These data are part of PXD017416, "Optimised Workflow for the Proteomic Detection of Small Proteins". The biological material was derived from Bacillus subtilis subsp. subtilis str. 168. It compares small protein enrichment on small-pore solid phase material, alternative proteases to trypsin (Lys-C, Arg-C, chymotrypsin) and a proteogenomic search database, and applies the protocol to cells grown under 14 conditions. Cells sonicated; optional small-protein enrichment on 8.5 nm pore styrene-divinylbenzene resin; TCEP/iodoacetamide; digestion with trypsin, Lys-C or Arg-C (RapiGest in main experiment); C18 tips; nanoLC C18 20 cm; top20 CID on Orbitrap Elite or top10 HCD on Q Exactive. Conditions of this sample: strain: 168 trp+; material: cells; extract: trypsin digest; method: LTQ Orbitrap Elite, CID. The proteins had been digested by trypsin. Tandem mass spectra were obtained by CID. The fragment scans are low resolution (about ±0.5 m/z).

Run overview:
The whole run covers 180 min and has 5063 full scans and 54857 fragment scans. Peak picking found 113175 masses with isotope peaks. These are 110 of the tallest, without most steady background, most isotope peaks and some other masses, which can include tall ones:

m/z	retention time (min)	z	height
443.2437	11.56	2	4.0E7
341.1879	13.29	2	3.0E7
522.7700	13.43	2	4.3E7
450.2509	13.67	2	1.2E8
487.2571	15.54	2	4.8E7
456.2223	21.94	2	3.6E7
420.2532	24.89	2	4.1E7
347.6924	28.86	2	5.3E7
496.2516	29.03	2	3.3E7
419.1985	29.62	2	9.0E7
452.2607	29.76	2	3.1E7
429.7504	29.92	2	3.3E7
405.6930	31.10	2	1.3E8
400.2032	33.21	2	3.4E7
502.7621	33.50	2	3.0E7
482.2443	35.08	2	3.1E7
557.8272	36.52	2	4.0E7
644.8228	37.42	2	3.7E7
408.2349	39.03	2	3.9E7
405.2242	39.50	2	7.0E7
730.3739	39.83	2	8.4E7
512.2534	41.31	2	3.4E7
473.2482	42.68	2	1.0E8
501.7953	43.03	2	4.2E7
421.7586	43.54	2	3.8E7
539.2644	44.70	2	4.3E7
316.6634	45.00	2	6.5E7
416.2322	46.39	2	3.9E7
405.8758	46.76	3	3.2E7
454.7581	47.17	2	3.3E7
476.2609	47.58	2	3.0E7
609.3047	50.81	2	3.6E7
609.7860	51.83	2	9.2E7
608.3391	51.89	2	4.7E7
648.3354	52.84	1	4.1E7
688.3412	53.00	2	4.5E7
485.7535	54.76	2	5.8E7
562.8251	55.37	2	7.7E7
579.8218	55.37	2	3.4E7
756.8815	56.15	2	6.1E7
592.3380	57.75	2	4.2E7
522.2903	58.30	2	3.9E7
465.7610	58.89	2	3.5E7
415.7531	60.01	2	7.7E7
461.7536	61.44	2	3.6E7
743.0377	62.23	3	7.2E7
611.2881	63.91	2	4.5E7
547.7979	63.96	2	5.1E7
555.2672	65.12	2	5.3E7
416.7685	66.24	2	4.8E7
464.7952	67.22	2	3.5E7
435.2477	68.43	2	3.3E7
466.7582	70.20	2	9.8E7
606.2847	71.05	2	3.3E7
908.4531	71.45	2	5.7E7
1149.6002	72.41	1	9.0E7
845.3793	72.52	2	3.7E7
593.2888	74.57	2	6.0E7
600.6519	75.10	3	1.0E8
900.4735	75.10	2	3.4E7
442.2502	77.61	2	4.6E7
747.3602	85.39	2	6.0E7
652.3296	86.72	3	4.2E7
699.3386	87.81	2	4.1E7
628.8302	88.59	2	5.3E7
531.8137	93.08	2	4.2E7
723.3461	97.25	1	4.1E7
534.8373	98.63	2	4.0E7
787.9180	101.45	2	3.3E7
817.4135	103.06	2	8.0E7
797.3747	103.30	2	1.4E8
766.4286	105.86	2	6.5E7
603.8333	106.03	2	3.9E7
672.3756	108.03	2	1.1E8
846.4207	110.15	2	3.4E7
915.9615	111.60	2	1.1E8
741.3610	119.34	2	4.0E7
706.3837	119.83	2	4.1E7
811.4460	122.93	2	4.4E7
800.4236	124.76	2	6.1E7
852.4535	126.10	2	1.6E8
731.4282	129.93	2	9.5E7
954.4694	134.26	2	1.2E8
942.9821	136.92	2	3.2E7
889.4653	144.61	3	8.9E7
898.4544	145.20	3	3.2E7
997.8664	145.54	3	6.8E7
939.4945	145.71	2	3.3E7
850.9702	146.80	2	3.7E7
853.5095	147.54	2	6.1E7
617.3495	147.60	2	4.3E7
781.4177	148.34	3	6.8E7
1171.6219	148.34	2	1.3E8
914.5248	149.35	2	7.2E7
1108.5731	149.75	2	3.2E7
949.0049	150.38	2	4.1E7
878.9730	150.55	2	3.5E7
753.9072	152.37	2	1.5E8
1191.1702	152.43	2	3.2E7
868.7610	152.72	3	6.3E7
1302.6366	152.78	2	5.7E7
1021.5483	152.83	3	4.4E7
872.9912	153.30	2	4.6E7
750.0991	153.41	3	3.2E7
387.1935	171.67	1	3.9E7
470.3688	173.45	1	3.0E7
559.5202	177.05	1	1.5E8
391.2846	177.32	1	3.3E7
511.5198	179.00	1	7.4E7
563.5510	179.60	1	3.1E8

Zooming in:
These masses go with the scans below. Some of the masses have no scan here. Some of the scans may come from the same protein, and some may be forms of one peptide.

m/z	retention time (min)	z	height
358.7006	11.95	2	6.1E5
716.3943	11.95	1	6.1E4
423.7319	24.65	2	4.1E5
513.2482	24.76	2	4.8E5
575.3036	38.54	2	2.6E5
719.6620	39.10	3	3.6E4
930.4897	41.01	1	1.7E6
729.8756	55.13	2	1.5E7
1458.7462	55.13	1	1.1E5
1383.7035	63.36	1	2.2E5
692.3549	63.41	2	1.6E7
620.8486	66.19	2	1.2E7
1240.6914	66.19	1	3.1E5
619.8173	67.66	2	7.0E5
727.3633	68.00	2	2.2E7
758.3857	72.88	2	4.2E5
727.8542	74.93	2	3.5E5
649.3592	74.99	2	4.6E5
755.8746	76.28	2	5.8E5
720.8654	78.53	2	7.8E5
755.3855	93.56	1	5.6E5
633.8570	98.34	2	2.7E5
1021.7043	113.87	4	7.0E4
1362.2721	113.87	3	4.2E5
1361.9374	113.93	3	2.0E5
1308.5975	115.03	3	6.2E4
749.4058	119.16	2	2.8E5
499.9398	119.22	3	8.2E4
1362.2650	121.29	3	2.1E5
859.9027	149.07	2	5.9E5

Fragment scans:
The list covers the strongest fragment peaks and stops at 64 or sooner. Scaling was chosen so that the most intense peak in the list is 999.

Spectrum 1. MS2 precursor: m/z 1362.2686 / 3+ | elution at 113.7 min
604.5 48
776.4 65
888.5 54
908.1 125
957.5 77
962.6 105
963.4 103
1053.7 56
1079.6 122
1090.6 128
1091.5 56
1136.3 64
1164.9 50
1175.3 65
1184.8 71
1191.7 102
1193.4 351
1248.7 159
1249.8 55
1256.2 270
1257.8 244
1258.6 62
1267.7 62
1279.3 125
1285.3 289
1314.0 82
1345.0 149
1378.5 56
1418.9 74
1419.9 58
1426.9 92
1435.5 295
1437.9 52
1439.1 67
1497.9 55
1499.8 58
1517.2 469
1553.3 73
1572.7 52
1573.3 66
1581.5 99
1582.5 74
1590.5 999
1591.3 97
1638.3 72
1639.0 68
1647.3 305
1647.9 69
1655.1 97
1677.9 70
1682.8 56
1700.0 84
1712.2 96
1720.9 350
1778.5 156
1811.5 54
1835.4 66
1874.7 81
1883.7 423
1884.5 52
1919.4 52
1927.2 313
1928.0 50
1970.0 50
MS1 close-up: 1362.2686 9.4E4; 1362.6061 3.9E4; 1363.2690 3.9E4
Best hit: C(cam)ASPNDFIFYNQLEGGNGSVVHSGDN(deam)LTGAGEGDDENVK
How sure: toss-up
Other candidates: C(cam)ASPNDFIFYNQLEGGN(deam)GSVVHSGDNLTGAGEGDDENVK, long shot
The doubt is over which residue is modified.
Annotated peaks, assuming the first:
604.5  y5
776.4  y7
962.6  y9
1090.6  y11
1191.7  y12
1079.6  y22++
1193.4  y25++
1435.5  y29++
1517.2  y30++
1647.3  y32++
1720.9  y33++
1778.5  y34++
1835.4  y35++
1883.7  y36++
1927.2  y37++
1285.3  y37+++
1700.0  b14
1928.0  b17
1655.1  b32++
1970.0  b38++
1426.9  y29-H2O++
1638.3  y32-H2O++
1712.2  y33-H2O++
1682.8  b14-NH3
1553.3  b30-H2O++
1590.5  y31++ or b31++
1091.5  y11 iso1

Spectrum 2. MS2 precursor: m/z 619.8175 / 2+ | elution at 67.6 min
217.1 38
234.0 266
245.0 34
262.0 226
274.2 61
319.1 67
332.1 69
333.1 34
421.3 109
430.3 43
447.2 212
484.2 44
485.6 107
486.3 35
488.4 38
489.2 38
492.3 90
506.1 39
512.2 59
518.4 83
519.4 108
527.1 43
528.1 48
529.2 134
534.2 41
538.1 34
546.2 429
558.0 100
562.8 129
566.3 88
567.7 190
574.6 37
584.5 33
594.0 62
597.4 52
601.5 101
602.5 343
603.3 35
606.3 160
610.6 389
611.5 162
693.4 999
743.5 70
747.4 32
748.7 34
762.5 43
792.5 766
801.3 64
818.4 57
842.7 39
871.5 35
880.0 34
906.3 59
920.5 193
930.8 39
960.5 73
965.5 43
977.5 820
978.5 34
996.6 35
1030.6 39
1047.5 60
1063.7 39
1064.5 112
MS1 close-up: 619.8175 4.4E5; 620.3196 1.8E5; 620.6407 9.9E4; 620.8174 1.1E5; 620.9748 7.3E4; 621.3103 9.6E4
Best hit: NFGQVSNAFVR
How sure: near certain
Annotated peaks:
274.2  y2
421.3  y3
492.3  y4
606.3  y5
693.4  y6
792.5  y7
920.5  y8
977.5  y9
562.8  y10++
262.0  b2
319.1  b3
447.2  b4
546.2  b5
747.4  b7
818.4  b8
965.5  b9
1064.5  b10
960.5  y9-NH3
245.0  b2-NH3
430.3  b4-NH3
529.2  b5-NH3
801.3  b8-NH3
1047.5  b10-NH3
234.0  a2
610.6  prec-H2O++
978.5  y9 iso1

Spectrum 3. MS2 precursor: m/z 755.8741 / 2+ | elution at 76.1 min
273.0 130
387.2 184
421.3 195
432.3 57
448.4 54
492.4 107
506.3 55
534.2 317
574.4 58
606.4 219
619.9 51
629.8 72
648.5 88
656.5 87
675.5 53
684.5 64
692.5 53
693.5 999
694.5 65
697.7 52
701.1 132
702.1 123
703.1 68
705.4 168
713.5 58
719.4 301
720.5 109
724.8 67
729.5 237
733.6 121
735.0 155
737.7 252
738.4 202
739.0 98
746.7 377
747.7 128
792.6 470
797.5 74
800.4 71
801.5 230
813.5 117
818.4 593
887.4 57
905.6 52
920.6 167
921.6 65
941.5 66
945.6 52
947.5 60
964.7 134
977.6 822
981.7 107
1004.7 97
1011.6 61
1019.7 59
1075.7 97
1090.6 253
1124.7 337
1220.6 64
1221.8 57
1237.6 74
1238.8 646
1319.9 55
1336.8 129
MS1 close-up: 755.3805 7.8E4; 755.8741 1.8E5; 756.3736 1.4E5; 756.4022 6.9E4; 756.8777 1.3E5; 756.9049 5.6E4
Relative to scan 2, this peptide measures about 272.11 Da heavier. Recurring here: that scan's y3, y4, y5, y6, y7, y8 and y9. Shifted by that mass: scan 2's b2 to 534.2 (b4 here), b4 to 719.4 (b6 here), b5 to 818.4 (b7 here), b7 to 1019.7 (b9 here), b8 to 1090.6 (b10 here).
Best hit: (cam)-SQNFGQVSNAFVR
How sure: likely
Annotated peaks:
421.3  y3
492.4  y4
606.4  y5
693.5  y6
792.6  y7
920.6  y8
977.6  y9
1124.7  y10
1238.8  y11
619.9  y11++
387.2  b3
534.2  b4
719.4  b6
818.4  b7
905.6  b8
1019.7  b9
1090.6  b10
1237.6  b11
1336.8  b12
574.4  b5-NH3
800.4  b7-H2O
801.5  b7-NH3
887.4  b8-H2O
506.3  a4
746.7  prec-H2O++
694.5  y6 iso1
720.5  b6 iso1
921.6  y8 iso1

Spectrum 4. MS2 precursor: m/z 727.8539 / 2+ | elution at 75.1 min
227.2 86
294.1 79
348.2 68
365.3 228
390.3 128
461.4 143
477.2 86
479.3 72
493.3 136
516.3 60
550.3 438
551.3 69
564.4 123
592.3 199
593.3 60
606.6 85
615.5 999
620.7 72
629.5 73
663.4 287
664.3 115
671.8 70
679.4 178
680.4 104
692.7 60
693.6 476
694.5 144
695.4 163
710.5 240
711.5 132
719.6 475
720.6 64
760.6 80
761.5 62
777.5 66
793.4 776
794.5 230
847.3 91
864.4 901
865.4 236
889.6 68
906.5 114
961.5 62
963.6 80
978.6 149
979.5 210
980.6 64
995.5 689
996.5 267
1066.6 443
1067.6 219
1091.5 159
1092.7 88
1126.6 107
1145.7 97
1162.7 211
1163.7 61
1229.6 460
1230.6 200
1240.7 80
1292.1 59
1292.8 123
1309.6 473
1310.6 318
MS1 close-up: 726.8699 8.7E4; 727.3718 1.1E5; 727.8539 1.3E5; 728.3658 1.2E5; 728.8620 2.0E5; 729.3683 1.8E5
Best hit: SQNFGQVSN(deam)AFVR
How sure: toss-up
Annotated peaks:
793.4  y7
461.4  y8++
978.6  y9
477.2  b4
963.6  b9
961.5  y9-NH3
516.3  b5-H2O
794.5  y7 iso1

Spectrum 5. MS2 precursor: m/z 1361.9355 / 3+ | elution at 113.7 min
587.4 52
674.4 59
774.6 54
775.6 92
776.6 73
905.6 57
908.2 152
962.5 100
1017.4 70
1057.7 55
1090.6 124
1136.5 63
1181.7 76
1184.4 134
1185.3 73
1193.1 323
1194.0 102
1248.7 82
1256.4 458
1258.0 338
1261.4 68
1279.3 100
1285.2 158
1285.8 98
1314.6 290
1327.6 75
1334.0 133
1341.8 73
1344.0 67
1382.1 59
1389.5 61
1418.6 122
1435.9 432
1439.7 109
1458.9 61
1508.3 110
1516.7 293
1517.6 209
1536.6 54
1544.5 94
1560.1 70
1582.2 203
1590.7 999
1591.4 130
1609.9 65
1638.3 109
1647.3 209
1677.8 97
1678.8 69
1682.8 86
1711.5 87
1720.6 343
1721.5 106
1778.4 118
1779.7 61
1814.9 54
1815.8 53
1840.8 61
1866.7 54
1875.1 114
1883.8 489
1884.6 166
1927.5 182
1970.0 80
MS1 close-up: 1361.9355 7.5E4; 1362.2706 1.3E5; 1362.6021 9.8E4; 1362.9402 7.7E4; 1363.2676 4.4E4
Best hit: C(cam)ASPNDFIFYNQLEGGNGSVVHSGDNLTGAGEGDDENVK
How sure: very likely
Annotated peaks:
962.5  y9
1090.6  y11
1418.6  y14
1590.7  y16
1677.8  y17
1814.9  y18
908.2  y18++
1136.5  y23++
1193.1  y25++
1258.0  y26++
1720.6  y33++
1883.8  y36++
1285.2  y37+++
1334.0  b25++
1248.7  y26-H2O++
1711.5  y33-H2O++
1439.7  b12-H2O
1516.7  y30++ or y15-NH3
1678.8  y17 iso1
1815.8  y18 iso1

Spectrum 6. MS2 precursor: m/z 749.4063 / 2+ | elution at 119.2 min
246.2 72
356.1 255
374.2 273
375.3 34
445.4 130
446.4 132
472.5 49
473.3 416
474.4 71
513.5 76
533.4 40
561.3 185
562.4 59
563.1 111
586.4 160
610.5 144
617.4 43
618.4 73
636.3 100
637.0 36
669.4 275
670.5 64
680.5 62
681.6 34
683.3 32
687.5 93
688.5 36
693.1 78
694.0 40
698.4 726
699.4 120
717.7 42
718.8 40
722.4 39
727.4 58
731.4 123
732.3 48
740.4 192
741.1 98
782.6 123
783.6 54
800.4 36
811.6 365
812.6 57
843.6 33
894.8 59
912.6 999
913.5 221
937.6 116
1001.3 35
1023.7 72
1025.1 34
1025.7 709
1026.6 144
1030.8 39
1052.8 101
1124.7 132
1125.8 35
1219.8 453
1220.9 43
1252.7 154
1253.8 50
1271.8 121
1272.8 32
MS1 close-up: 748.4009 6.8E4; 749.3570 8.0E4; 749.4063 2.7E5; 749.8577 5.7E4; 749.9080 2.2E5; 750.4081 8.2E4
Best hit: (+26)-ISFVITIHDAEAR
How sure: very likely
Annotated peaks:
246.2  y2
375.3  y3
446.4  y4
561.3  y5
698.4  y6
811.6  y7
912.6  y8
1025.7  y9
513.5  y9++
1124.7  y10
563.1  y10++
1271.8  y11
636.3  y11++
374.2  b3
473.3  b4
586.4  b5
687.5  b6
937.6  b8
1052.8  b9
1252.7  b11
669.4  b6-H2O
782.6  b7-H2O
445.4  a4
740.4  prec-H2O++
474.4  b4 iso1
562.4  y5 iso1
688.5  b6 iso1
699.4  y6 iso1
812.6  y7 iso1
913.5  y8 iso1
1026.6  y9 iso1
1125.8  y10 iso1
1272.8  y11 iso1

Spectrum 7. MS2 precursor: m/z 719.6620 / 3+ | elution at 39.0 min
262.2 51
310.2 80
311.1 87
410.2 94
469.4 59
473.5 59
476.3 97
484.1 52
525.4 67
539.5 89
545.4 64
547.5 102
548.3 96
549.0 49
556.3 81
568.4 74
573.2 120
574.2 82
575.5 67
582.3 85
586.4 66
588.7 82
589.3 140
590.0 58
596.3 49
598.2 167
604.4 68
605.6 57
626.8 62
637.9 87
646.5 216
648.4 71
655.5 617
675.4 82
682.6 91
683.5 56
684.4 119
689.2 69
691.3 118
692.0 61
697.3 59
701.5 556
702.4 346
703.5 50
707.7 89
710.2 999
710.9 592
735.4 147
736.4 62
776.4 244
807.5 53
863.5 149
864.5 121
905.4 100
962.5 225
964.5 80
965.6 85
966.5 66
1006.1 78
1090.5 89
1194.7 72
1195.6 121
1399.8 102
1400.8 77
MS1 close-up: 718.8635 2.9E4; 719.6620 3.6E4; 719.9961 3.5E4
Best hit: GSVVHSGDNLTGAGEGDDENVK
How sure: very likely
Annotated peaks:
604.4  y5
776.4  y7
905.4  y8
962.5  y9
1090.5  y11
710.2  y14++
1195.6  b13
598.2  b13++
626.8  b14++
691.3  b15++
1006.1  b21++
586.4  y5-H2O
525.4  b11-H2O++
589.3  b13-H2O++
682.6  b15-H2O++
710.9  b16-H2O++

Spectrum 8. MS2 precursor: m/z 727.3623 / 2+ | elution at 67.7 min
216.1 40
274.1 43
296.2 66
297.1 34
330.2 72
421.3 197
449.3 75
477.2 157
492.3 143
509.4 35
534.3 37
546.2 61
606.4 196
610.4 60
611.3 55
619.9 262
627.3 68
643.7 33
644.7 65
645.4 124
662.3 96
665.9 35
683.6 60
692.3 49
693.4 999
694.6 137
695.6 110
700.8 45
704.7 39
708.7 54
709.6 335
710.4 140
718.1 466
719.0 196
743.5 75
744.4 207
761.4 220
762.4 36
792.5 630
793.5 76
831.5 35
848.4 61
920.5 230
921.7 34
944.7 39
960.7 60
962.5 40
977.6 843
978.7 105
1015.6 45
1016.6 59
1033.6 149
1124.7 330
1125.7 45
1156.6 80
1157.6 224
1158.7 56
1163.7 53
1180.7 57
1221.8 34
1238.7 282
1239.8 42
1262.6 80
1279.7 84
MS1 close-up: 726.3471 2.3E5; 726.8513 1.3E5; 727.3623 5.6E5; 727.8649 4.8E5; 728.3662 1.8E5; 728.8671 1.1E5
Compared with scan 2, the neutral mass is about 215.09 Da heavier. Shared peaks include scan 2's y2, y3, y4, y5, y6, y7, y8 and y9. Moved by the same mass: that scan's b2 to 477.2 (b4 here), b3 to 534.3 (b5 here), b4 to 662.3 (b6 here), b5 to 761.4 (b7 here), b7 to 962.5 (b9 here).
Best hit: SQNFGQVSNAFVR
How sure: near certain
Annotated peaks:
274.1  y2
421.3  y3
492.3  y4
606.4  y5
693.4  y6
792.5  y7
920.5  y8
977.6  y9
1124.7  y10
1238.7  y11
619.9  y11++
216.1  b2
330.2  b3
477.2  b4
534.3  b5
662.3  b6
761.4  b7
848.4  b8
962.5  b9
1033.6  b10
1180.7  b11
1279.7  b12
645.4  b6-NH3
743.5  b7-H2O
744.4  b7-NH3
831.5  b8-NH3
1015.6  b10-H2O
1016.6  b10-NH3
1163.7  b11-NH3
1262.6  b12-NH3
449.3  a4
718.1  prec-H2O++
694.6  y6 iso1
762.4  b7 iso1
793.5  y7 iso1
921.7  y8 iso1
978.7  y9 iso1
1125.7  y10 iso1
1239.8  y11 iso1

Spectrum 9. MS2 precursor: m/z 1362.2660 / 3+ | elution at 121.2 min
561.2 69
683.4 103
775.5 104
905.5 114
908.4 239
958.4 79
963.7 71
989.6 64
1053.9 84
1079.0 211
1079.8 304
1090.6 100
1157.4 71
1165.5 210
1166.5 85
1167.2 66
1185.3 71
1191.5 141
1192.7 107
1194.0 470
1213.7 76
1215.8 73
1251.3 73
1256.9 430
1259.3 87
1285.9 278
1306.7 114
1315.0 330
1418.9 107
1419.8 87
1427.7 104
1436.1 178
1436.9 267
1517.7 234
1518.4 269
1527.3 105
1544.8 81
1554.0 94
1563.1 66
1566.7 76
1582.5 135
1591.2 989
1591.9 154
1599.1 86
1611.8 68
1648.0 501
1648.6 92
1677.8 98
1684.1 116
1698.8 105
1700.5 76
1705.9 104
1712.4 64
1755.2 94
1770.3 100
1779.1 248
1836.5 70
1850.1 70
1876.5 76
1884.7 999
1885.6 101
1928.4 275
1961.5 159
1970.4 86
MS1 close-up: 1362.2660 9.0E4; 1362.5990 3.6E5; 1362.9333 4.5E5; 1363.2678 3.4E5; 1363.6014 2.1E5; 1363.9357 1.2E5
Best hit: C(cam)ASPNDFIFYNQLEGGNGSVVHSGDN(deam)LTGAGEGDDENVK
How sure: toss-up
Other candidates: C(cam)ASPNDFIFYNQLEGGN(deam)GSVVHSGDNLTGAGEGDDENVK, long shot
The doubt is over which residue is modified.
Annotated peaks, assuming the first:
1090.6  y11
1191.5  y12
1591.9  y16
908.4  y18++
1079.8  y22++
1194.0  y25++
1315.0  y27++
1436.1  y29++
1215.8  b10
1684.1  b33++
775.5  b7-NH3
905.5  y8 or b8
1591.2  y31++ or b31++

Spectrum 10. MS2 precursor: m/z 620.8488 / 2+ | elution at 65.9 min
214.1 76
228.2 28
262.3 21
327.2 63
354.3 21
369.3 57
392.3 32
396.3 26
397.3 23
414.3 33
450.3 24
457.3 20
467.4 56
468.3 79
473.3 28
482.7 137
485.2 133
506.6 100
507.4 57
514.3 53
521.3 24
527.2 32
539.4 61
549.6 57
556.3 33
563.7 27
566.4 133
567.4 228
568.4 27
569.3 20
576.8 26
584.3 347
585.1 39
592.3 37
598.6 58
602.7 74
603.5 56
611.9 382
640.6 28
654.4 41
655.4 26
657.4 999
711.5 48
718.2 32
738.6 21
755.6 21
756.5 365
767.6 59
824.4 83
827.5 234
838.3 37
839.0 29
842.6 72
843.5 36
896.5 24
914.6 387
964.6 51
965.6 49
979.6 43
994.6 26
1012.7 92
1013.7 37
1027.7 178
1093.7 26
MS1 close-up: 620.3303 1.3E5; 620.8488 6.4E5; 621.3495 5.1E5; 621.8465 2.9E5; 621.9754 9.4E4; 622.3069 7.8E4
Best hit: VNLSAVPANIDK
How sure: near certain
Annotated peaks:
262.3  y2
657.4  y6
756.5  y7
827.5  y8
914.6  y9
1027.7  y10
214.1  b2
327.2  b3
485.2  b5
584.3  b6
979.6  b10
896.5  y9-H2O
396.3  b4-H2O
467.4  b5-H2O
468.3  b5-NH3
566.4  b6-H2O
567.4  b6-NH3
457.3  a5
611.9  prec-H2O++
568.4  b6-NH3 iso1
585.1  b6 iso1

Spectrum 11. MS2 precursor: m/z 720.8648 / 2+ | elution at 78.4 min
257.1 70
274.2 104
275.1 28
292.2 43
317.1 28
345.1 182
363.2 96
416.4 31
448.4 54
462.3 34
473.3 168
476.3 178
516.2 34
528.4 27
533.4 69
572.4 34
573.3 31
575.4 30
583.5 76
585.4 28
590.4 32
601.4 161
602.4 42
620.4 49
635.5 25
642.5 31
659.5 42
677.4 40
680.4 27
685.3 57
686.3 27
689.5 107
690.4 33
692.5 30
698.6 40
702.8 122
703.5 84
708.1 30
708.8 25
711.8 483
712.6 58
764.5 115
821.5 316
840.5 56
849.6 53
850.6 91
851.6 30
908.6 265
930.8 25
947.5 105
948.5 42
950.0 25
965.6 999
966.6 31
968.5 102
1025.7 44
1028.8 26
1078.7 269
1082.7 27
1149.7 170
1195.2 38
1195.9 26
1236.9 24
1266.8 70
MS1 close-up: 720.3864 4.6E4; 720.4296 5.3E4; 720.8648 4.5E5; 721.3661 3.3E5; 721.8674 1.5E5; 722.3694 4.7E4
Best hit: (cam)-FSAIGSGYQGGLAR
How sure: very likely
Annotated peaks:
416.4  y4
473.3  y5
601.4  y6
764.5  y7
821.5  y8
908.6  y9
965.6  y10
1078.7  y11
1149.7  y12
575.4  y12++
1236.9  y13
292.2  b2
363.2  b3
476.3  b4
533.4  b5
620.4  b6
677.4  b7
840.5  b8
968.5  b9
1025.7  b10
1082.7  b11
1266.8  b13
583.5  y6-H2O
947.5  y10-H2O
274.2  b2-H2O
345.1  b3-H2O
659.5  b7-H2O
448.4  a4
711.8  prec-H2O++
966.6  y10 iso1

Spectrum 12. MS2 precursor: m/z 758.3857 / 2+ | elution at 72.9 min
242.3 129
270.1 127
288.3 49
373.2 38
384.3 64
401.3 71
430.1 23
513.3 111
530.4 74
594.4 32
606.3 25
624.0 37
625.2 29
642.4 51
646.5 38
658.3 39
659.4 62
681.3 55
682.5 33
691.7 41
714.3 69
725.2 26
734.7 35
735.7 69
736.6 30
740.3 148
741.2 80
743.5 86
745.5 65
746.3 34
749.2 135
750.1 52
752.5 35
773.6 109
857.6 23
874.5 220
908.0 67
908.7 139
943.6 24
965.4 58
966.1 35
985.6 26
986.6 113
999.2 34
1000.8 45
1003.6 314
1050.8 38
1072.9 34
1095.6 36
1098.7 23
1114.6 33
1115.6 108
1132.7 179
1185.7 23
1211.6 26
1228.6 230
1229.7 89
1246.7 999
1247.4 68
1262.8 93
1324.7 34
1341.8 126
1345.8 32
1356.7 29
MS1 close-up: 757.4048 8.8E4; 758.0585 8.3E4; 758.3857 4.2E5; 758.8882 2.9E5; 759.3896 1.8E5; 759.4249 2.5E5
Best hit: (cam)-IVNEETNEELIR
How sure: very likely
Annotated peaks:
288.3  y2
401.3  y3
530.4  y4
659.4  y5
773.6  y6
874.5  y7
1003.6  y8
1132.7  y9
1246.7  y10
624.0  y10++
1345.8  y11
270.1  b2
513.3  b4
743.5  b6
1115.6  b9
1228.6  b10
1341.8  b11
985.6  y8-H2O
1114.6  y9-H2O
1098.7  b9-NH3
1211.6  b10-NH3
1324.7  b11-NH3
242.3  a2
986.6  b8 or y8-NH3
1229.7  b10 iso1

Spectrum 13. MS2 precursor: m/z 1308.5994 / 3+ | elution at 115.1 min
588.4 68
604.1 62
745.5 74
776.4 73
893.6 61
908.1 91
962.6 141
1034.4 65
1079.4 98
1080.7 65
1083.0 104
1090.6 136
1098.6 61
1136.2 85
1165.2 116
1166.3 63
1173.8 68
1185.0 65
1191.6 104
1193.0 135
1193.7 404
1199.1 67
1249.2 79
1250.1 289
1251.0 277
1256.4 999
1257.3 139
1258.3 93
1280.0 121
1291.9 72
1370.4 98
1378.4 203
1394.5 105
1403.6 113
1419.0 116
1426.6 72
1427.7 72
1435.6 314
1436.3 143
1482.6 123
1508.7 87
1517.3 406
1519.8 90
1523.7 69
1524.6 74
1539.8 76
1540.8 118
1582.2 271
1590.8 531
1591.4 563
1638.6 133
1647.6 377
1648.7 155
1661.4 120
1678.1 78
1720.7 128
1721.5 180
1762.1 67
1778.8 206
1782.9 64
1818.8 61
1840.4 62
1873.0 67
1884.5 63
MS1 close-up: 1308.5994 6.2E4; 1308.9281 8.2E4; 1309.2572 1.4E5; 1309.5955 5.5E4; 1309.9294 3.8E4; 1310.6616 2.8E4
Compared with scan 5, this peptide measures about 160.01 Da lighter. Recurring here: that scan's y9, y11, y14, y16, y18++, y23++, y25++ and y33++.
Best hit: ASPNDFIFYNQLEGGNGSVVHSGDNLTGAGEGDDENVK
How sure: very likely
Annotated peaks:
776.4  y7
962.6  y9
1090.6  y11
1191.6  y12
1419.0  y14
1590.8  y16
908.1  y18++
1079.4  y22++
1136.2  y23++
1193.0  y25++
1378.4  y28++
1435.6  y29++
1720.7  y33++
1256.4  y36+++
745.5  b7
1539.8  b13
1782.9  b35++

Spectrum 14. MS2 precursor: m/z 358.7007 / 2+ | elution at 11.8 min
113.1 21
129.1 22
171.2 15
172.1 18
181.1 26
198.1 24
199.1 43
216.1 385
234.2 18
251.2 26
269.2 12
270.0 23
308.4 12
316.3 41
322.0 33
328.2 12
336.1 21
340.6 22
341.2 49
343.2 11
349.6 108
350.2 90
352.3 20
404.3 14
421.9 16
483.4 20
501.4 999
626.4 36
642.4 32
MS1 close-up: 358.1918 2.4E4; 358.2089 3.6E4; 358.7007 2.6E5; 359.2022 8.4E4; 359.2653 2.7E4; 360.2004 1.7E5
Best hit: TNPGLSK
How sure: very likely
Annotated peaks:
234.2  y2
501.4  y5
251.2  y5++
216.1  b2
198.1  b2-H2O
199.1  b2-NH3
349.6  prec-H2O++

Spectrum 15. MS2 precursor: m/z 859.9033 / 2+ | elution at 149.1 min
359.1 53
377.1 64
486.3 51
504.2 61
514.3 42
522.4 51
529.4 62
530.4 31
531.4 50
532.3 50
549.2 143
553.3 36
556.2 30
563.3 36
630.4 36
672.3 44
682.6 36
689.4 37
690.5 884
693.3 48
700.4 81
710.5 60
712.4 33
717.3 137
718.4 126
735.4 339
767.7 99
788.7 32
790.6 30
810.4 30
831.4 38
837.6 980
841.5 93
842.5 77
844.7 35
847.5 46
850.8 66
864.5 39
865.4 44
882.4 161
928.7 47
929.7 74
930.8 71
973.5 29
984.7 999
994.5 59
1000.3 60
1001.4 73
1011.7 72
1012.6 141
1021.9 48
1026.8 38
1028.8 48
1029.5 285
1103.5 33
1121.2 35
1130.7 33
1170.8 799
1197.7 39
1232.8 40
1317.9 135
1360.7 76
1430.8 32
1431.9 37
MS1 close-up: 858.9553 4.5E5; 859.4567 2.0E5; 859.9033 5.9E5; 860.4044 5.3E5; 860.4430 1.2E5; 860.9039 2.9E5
Best hit: GDNDFWFFPAYALR
How sure: near certain
Annotated peaks:
522.4  y4
690.5  y6
837.6  y7
984.7  y8
1170.8  y9
1317.9  y10
549.2  b5
735.4  b6
882.4  b7
1029.5  b8
1197.7  b10
1360.7  b11
1431.9  b12
531.4  b5-H2O
864.5  b7-H2O
865.4  b7-NH3
1012.6  b8-NH3
717.3  y11++ or b6-H2O

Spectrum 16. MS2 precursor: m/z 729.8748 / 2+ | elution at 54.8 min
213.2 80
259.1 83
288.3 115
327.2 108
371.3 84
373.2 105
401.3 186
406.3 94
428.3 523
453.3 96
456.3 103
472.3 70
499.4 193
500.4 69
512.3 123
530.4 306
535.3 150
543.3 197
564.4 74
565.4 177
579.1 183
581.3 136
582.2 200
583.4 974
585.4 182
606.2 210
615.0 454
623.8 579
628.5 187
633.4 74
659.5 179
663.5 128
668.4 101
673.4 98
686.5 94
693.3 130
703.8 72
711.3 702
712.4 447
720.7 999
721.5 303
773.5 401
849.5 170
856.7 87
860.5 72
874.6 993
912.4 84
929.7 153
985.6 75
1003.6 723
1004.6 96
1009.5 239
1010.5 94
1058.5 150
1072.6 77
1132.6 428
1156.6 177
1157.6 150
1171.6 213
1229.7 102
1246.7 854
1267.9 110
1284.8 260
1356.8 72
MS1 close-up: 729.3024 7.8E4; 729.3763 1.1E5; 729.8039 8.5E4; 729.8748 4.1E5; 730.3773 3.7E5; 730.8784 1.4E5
Relative to scan 12, this peptide measures about 57.02 Da lighter. Recurring here: scan 12's y4, y5, y6, y7, y8, y9, y10 and y10++. Moved by the same mass: that scan's b2 to 213.2, b4 to 456.3, b6 to 686.5, b9 to 1058.5, b10 to 1171.6.
Best hit: IVNEETNEELIR
How sure: near certain
Annotated peaks:
288.3  y2
401.3  y3
530.4  y4
659.5  y5
773.5  y6
874.6  y7
1003.6  y8
1132.6  y9
1246.7  y10
623.8  y10++
673.4  y11++
213.2  b2
327.2  b3
456.3  b4
585.4  b5
686.5  b6
929.7  b8
1058.5  b9
1171.6  b10
1284.8  b11
985.6  y8-H2O
668.4  b6-H2O
912.4  b8-NH3
720.7  prec-H2O++
1004.6  y8 iso1

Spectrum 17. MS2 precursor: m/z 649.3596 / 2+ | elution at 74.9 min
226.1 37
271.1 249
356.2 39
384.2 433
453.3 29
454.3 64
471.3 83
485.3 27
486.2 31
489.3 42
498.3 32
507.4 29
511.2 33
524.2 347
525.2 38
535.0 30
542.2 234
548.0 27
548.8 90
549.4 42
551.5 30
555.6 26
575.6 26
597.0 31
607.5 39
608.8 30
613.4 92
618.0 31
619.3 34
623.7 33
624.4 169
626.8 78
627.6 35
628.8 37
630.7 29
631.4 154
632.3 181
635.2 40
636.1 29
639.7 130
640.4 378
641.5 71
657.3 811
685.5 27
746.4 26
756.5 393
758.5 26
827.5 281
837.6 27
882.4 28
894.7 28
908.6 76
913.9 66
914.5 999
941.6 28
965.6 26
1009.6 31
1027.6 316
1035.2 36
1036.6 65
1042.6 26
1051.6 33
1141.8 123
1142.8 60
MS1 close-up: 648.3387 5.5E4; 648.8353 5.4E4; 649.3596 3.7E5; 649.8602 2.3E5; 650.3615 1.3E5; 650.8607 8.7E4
Against scan 10, this peptide measures about 57.02 Da heavier. The peaks in common include scan 10's y6, y7, y8, y9 and y10. Shifted by that mass: that scan's b2 to 271.1, b3 to 384.2, b5 to 542.2, b10 to 1036.6.
Best hit: (cam)-VNLSAVPANIDK
How sure: very likely
Annotated peaks:
489.3  y4
657.3  y6
756.5  y7
827.5  y8
914.5  y9
1027.6  y10
1141.8  y11
271.1  b2
384.2  b3
471.3  b4
542.2  b5
1036.6  b10
1009.6  y10-H2O
453.3  b4-H2O
454.3  b4-NH3
524.2  b5-H2O
624.4  b6-NH3
356.2  a3
613.4  a6
640.4  prec-H2O++
1142.8  y11 iso1

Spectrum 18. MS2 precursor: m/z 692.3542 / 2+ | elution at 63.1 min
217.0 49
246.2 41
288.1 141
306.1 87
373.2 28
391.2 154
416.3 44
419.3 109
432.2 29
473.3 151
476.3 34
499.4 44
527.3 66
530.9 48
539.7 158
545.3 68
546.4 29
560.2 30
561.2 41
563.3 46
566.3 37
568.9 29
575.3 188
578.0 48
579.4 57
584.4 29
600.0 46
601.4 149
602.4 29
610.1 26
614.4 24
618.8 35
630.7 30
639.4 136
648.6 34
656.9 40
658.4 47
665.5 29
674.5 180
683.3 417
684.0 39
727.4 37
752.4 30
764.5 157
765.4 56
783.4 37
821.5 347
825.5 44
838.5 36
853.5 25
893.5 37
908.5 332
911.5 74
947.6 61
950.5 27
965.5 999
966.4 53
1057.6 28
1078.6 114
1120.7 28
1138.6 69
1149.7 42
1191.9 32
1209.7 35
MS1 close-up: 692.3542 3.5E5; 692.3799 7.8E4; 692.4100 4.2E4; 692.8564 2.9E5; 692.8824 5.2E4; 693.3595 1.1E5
Against scan 11, the neutral mass is about 57.02 Da lighter. Shared peaks include that scan's y6, y7, y8, y9, y10, y11, y12 and y12++. Moved by the same mass: scan 11's b3 to 306.1, b4 to 419.3, b5 to 476.3, b6 to 563.3, b8 to 783.4.
Best hit: FSAIGSGYQGGLAR
How sure: near certain
Annotated peaks:
246.2  y2
416.3  y4
473.3  y5
601.4  y6
764.5  y7
821.5  y8
908.5  y9
965.5  y10
1078.6  y11
539.7  y11++
1149.7  y12
575.3  y12++
306.1  b3
419.3  b4
476.3  b5
563.3  b6
783.4  b8
911.5  b9
1138.6  b12
1209.7  b13
584.4  y6-NH3
288.1  b3-H2O
545.3  b6-H2O
893.5  b9-H2O
950.5  b10-H2O
1120.7  b12-H2O
391.2  a4
683.3  prec-H2O++
546.4  b6-H2O iso1
966.4  y10 iso1

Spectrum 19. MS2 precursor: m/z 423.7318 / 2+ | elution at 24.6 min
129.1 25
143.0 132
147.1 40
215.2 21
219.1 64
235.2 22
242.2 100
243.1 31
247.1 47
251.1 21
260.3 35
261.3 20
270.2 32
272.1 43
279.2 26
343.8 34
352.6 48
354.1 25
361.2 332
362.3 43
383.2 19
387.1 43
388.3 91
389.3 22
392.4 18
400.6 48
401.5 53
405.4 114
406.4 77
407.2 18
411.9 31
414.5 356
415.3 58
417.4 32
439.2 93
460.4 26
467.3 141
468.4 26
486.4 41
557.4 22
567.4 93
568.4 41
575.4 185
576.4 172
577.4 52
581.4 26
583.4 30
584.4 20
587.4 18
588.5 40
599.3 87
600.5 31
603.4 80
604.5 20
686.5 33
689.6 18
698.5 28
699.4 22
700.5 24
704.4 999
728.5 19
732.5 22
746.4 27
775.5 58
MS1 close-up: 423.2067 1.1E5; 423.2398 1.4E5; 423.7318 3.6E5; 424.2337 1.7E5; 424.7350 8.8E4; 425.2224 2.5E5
Best hit: AAEDVTIK
How sure: near certain
Annotated peaks:
147.1  y1
260.3  y2
361.2  y3
460.4  y4
575.4  y5
704.4  y6
775.5  y7
388.3  y7++
143.0  b2
272.1  b3
387.1  b4
587.4  b6
700.5  b7
129.1  y1-H2O
242.2  y2-H2O
557.4  y5-H2O
686.5  y6-H2O
414.5  prec-H2O++
362.3  y3 iso1

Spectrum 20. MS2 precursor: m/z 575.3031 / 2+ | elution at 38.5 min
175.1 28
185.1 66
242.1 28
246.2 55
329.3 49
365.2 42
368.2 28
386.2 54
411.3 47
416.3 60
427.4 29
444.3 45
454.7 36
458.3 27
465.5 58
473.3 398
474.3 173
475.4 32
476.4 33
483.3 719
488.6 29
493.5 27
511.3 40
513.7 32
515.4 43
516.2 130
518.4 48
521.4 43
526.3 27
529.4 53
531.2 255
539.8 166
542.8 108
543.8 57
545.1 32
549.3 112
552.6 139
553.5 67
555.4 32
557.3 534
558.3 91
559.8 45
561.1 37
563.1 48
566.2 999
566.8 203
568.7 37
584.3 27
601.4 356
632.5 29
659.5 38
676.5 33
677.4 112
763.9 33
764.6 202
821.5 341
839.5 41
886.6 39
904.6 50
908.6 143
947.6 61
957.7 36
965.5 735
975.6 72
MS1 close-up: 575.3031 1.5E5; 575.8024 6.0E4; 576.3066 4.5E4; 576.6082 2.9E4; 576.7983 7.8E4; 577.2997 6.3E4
Relative to scan 18, this peptide measures about 234.10 Da lighter. The peaks in common include scan 18's y4, y5, y6, y7, y8, y9, y10 and y11++. Moved by the same mass: that scan's b5 to 242.1 (b3 here), b6 to 329.3 (b4 here), b8 to 549.3 (b6 here), b9 to 677.4 (b7 here), b12 to 904.6 (b10 here).
Best hit: AIGSGYQGGLAR
How sure: near certain
Annotated peaks:
175.1  y1
246.2  y2
416.3  y4
473.3  y5
601.4  y6
764.6  y7
821.5  y8
411.3  y8++
908.6  y9
965.5  y10
483.3  y10++
539.8  y11++
242.1  b3
329.3  b4
386.2  b5
549.3  b6
677.4  b7
904.6  b10
975.6  b11
368.2  b5-H2O
531.2  b6-H2O
566.2  prec-H2O++
474.3  y5 iso1

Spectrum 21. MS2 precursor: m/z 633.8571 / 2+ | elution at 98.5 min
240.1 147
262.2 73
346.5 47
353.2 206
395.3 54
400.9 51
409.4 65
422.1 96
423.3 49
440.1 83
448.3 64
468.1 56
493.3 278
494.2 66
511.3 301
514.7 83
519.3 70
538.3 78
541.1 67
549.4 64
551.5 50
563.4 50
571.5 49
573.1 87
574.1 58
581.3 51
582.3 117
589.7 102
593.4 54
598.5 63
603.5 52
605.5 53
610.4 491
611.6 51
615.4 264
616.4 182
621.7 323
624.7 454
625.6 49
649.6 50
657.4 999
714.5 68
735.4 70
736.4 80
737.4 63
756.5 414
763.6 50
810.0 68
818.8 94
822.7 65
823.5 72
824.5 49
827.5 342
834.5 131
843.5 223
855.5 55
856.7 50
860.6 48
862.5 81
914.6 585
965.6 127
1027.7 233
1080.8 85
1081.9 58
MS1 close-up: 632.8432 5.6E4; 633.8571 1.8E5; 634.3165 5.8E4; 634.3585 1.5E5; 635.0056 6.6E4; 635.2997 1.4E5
Compared with scan 10, the neutral mass is about 26.02 Da heavier. Shared peaks include that scan's y2, y6, y7, y8, y9 and y10. Moved by the same mass: scan 10's b2 to 240.1, b3 to 353.2, b5 to 511.3, b6 to 610.4.
Best hit: (+26)-VNLSAVPANIDK
How sure: likely
Annotated peaks:
262.2  y2
657.4  y6
756.5  y7
827.5  y8
914.6  y9
1027.7  y10
571.5  y11++
240.1  b2
353.2  b3
511.3  b5
610.4  b6
422.1  b4-H2O
493.3  b5-H2O
593.4  b6-NH3
624.7  prec-H2O++
494.2  b5-H2O iso1
611.6  b6 iso1

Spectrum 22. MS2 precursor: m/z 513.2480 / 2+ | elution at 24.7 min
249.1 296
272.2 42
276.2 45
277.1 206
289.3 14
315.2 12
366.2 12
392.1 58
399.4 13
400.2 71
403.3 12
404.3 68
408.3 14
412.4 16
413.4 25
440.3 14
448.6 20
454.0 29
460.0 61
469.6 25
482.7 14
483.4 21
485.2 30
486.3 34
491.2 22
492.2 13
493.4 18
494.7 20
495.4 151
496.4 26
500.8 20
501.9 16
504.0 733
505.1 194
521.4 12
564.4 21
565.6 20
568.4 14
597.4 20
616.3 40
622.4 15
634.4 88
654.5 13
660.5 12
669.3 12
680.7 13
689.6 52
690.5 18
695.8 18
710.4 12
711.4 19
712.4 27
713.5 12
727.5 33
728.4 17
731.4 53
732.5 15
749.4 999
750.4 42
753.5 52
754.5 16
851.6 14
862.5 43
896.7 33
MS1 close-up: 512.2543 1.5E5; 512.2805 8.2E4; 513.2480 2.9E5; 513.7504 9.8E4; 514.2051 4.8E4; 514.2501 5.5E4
Best hit: YLDETQTR
How sure: near certain
Annotated peaks:
276.2  y2
404.3  y3
634.4  y5
749.4  y6
862.5  y7
277.1  b2
392.1  b3
750.4  b6
616.3  y5-H2O
731.4  y6-H2O
249.1  a2
504.0  prec-H2O++
732.5  y6-H2O iso1

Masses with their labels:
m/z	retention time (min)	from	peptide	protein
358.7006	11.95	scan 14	TNPGLSK	yceD
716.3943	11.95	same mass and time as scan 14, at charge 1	TNPGLSK	yceD
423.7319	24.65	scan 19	AAEDVTIK	yncF
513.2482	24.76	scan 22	YLDETQTR	yncF (or a close relative)
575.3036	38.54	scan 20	AIGSGYQGGLAR	yceD
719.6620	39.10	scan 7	GSVVHSGDNLTGAGEGDDENVK	yceD
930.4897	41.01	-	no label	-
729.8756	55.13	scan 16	IVNEETNEELIR	yceD
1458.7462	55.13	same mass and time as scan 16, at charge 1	IVNEETNEELIR	yceD
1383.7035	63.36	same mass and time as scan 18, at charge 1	FSAIGSGYQGGLAR	yceD
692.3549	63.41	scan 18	FSAIGSGYQGGLAR	yceD
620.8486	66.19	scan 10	VNLSAVPANIDK	yceD
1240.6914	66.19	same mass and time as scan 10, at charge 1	VNLSAVPANIDK	yceD
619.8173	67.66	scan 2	NFGQVSNAFVR	yceD (or a close relative)
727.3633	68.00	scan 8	SQNFGQVSNAFVR	yceD (or a close relative)
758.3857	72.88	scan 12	(cam)-IVNEETNEELIR	yceD
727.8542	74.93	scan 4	SQNFGQVSN(deam)AFVR (only a guess)	yceD (or a close relative), if the peptide is right
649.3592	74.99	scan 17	(cam)-VNLSAVPANIDK	yceD
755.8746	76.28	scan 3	(cam)-SQNFGQVSNAFVR (uncertain)	yceD (or a close relative), if the peptide is right
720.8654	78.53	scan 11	(cam)-FSAIGSGYQGGLAR	yceD
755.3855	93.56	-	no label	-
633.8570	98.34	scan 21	(+26)-VNLSAVPANIDK (uncertain)	yceD, if the peptide is right
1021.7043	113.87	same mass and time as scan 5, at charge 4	C(cam)ASPNDFIFYNQLEGGNGSVVHSGDNLTGAGEGDDENVK	yceD
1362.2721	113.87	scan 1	C(cam)ASPNDFIFYNQLEGGNGSVVHSGDN(deam)LTGAGEGDDENVK (site uncertain)	yceD
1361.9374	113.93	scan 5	C(cam)ASPNDFIFYNQLEGGNGSVVHSGDNLTGAGEGDDENVK	yceD
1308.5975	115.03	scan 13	ASPNDFIFYNQLEGGNGSVVHSGDNLTGAGEGDDENVK	yceD
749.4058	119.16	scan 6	(+26)-ISFVITIHDAEAR	yceD
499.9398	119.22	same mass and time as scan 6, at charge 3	(+26)-ISFVITIHDAEAR	yceD
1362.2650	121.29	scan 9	C(cam)ASPNDFIFYNQLEGGNGSVVHSGDN(deam)LTGAGEGDDENVK (only a guess)	yceD, if the peptide is right
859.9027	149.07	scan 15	GDNDFWFFPAYALR	yncF (or a close relative)

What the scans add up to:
- Scans 1, 2, 5, 6, 7, 8, 10, 11, 12, 13, 14, 16, 17, 18 and 20: 11 peptides of General stress protein 16U (yceD, P80875). These scans cover residues 16-22, 55-143 and 170-183 of its 193 residues. 2 of the peptides could also come from a close relative. Scans 3, 4, 9 and 21 may belong here too.
- Scans 15, 19 and 22: 3 peptides of Deoxyuridine 5'-triphosphate nucleotidohydrolase YncF (yncF, O31801). These scans cover residues 9-16, 30-37 and 87-100 of its 144 residues. 2 of the peptides could also come from a close relative.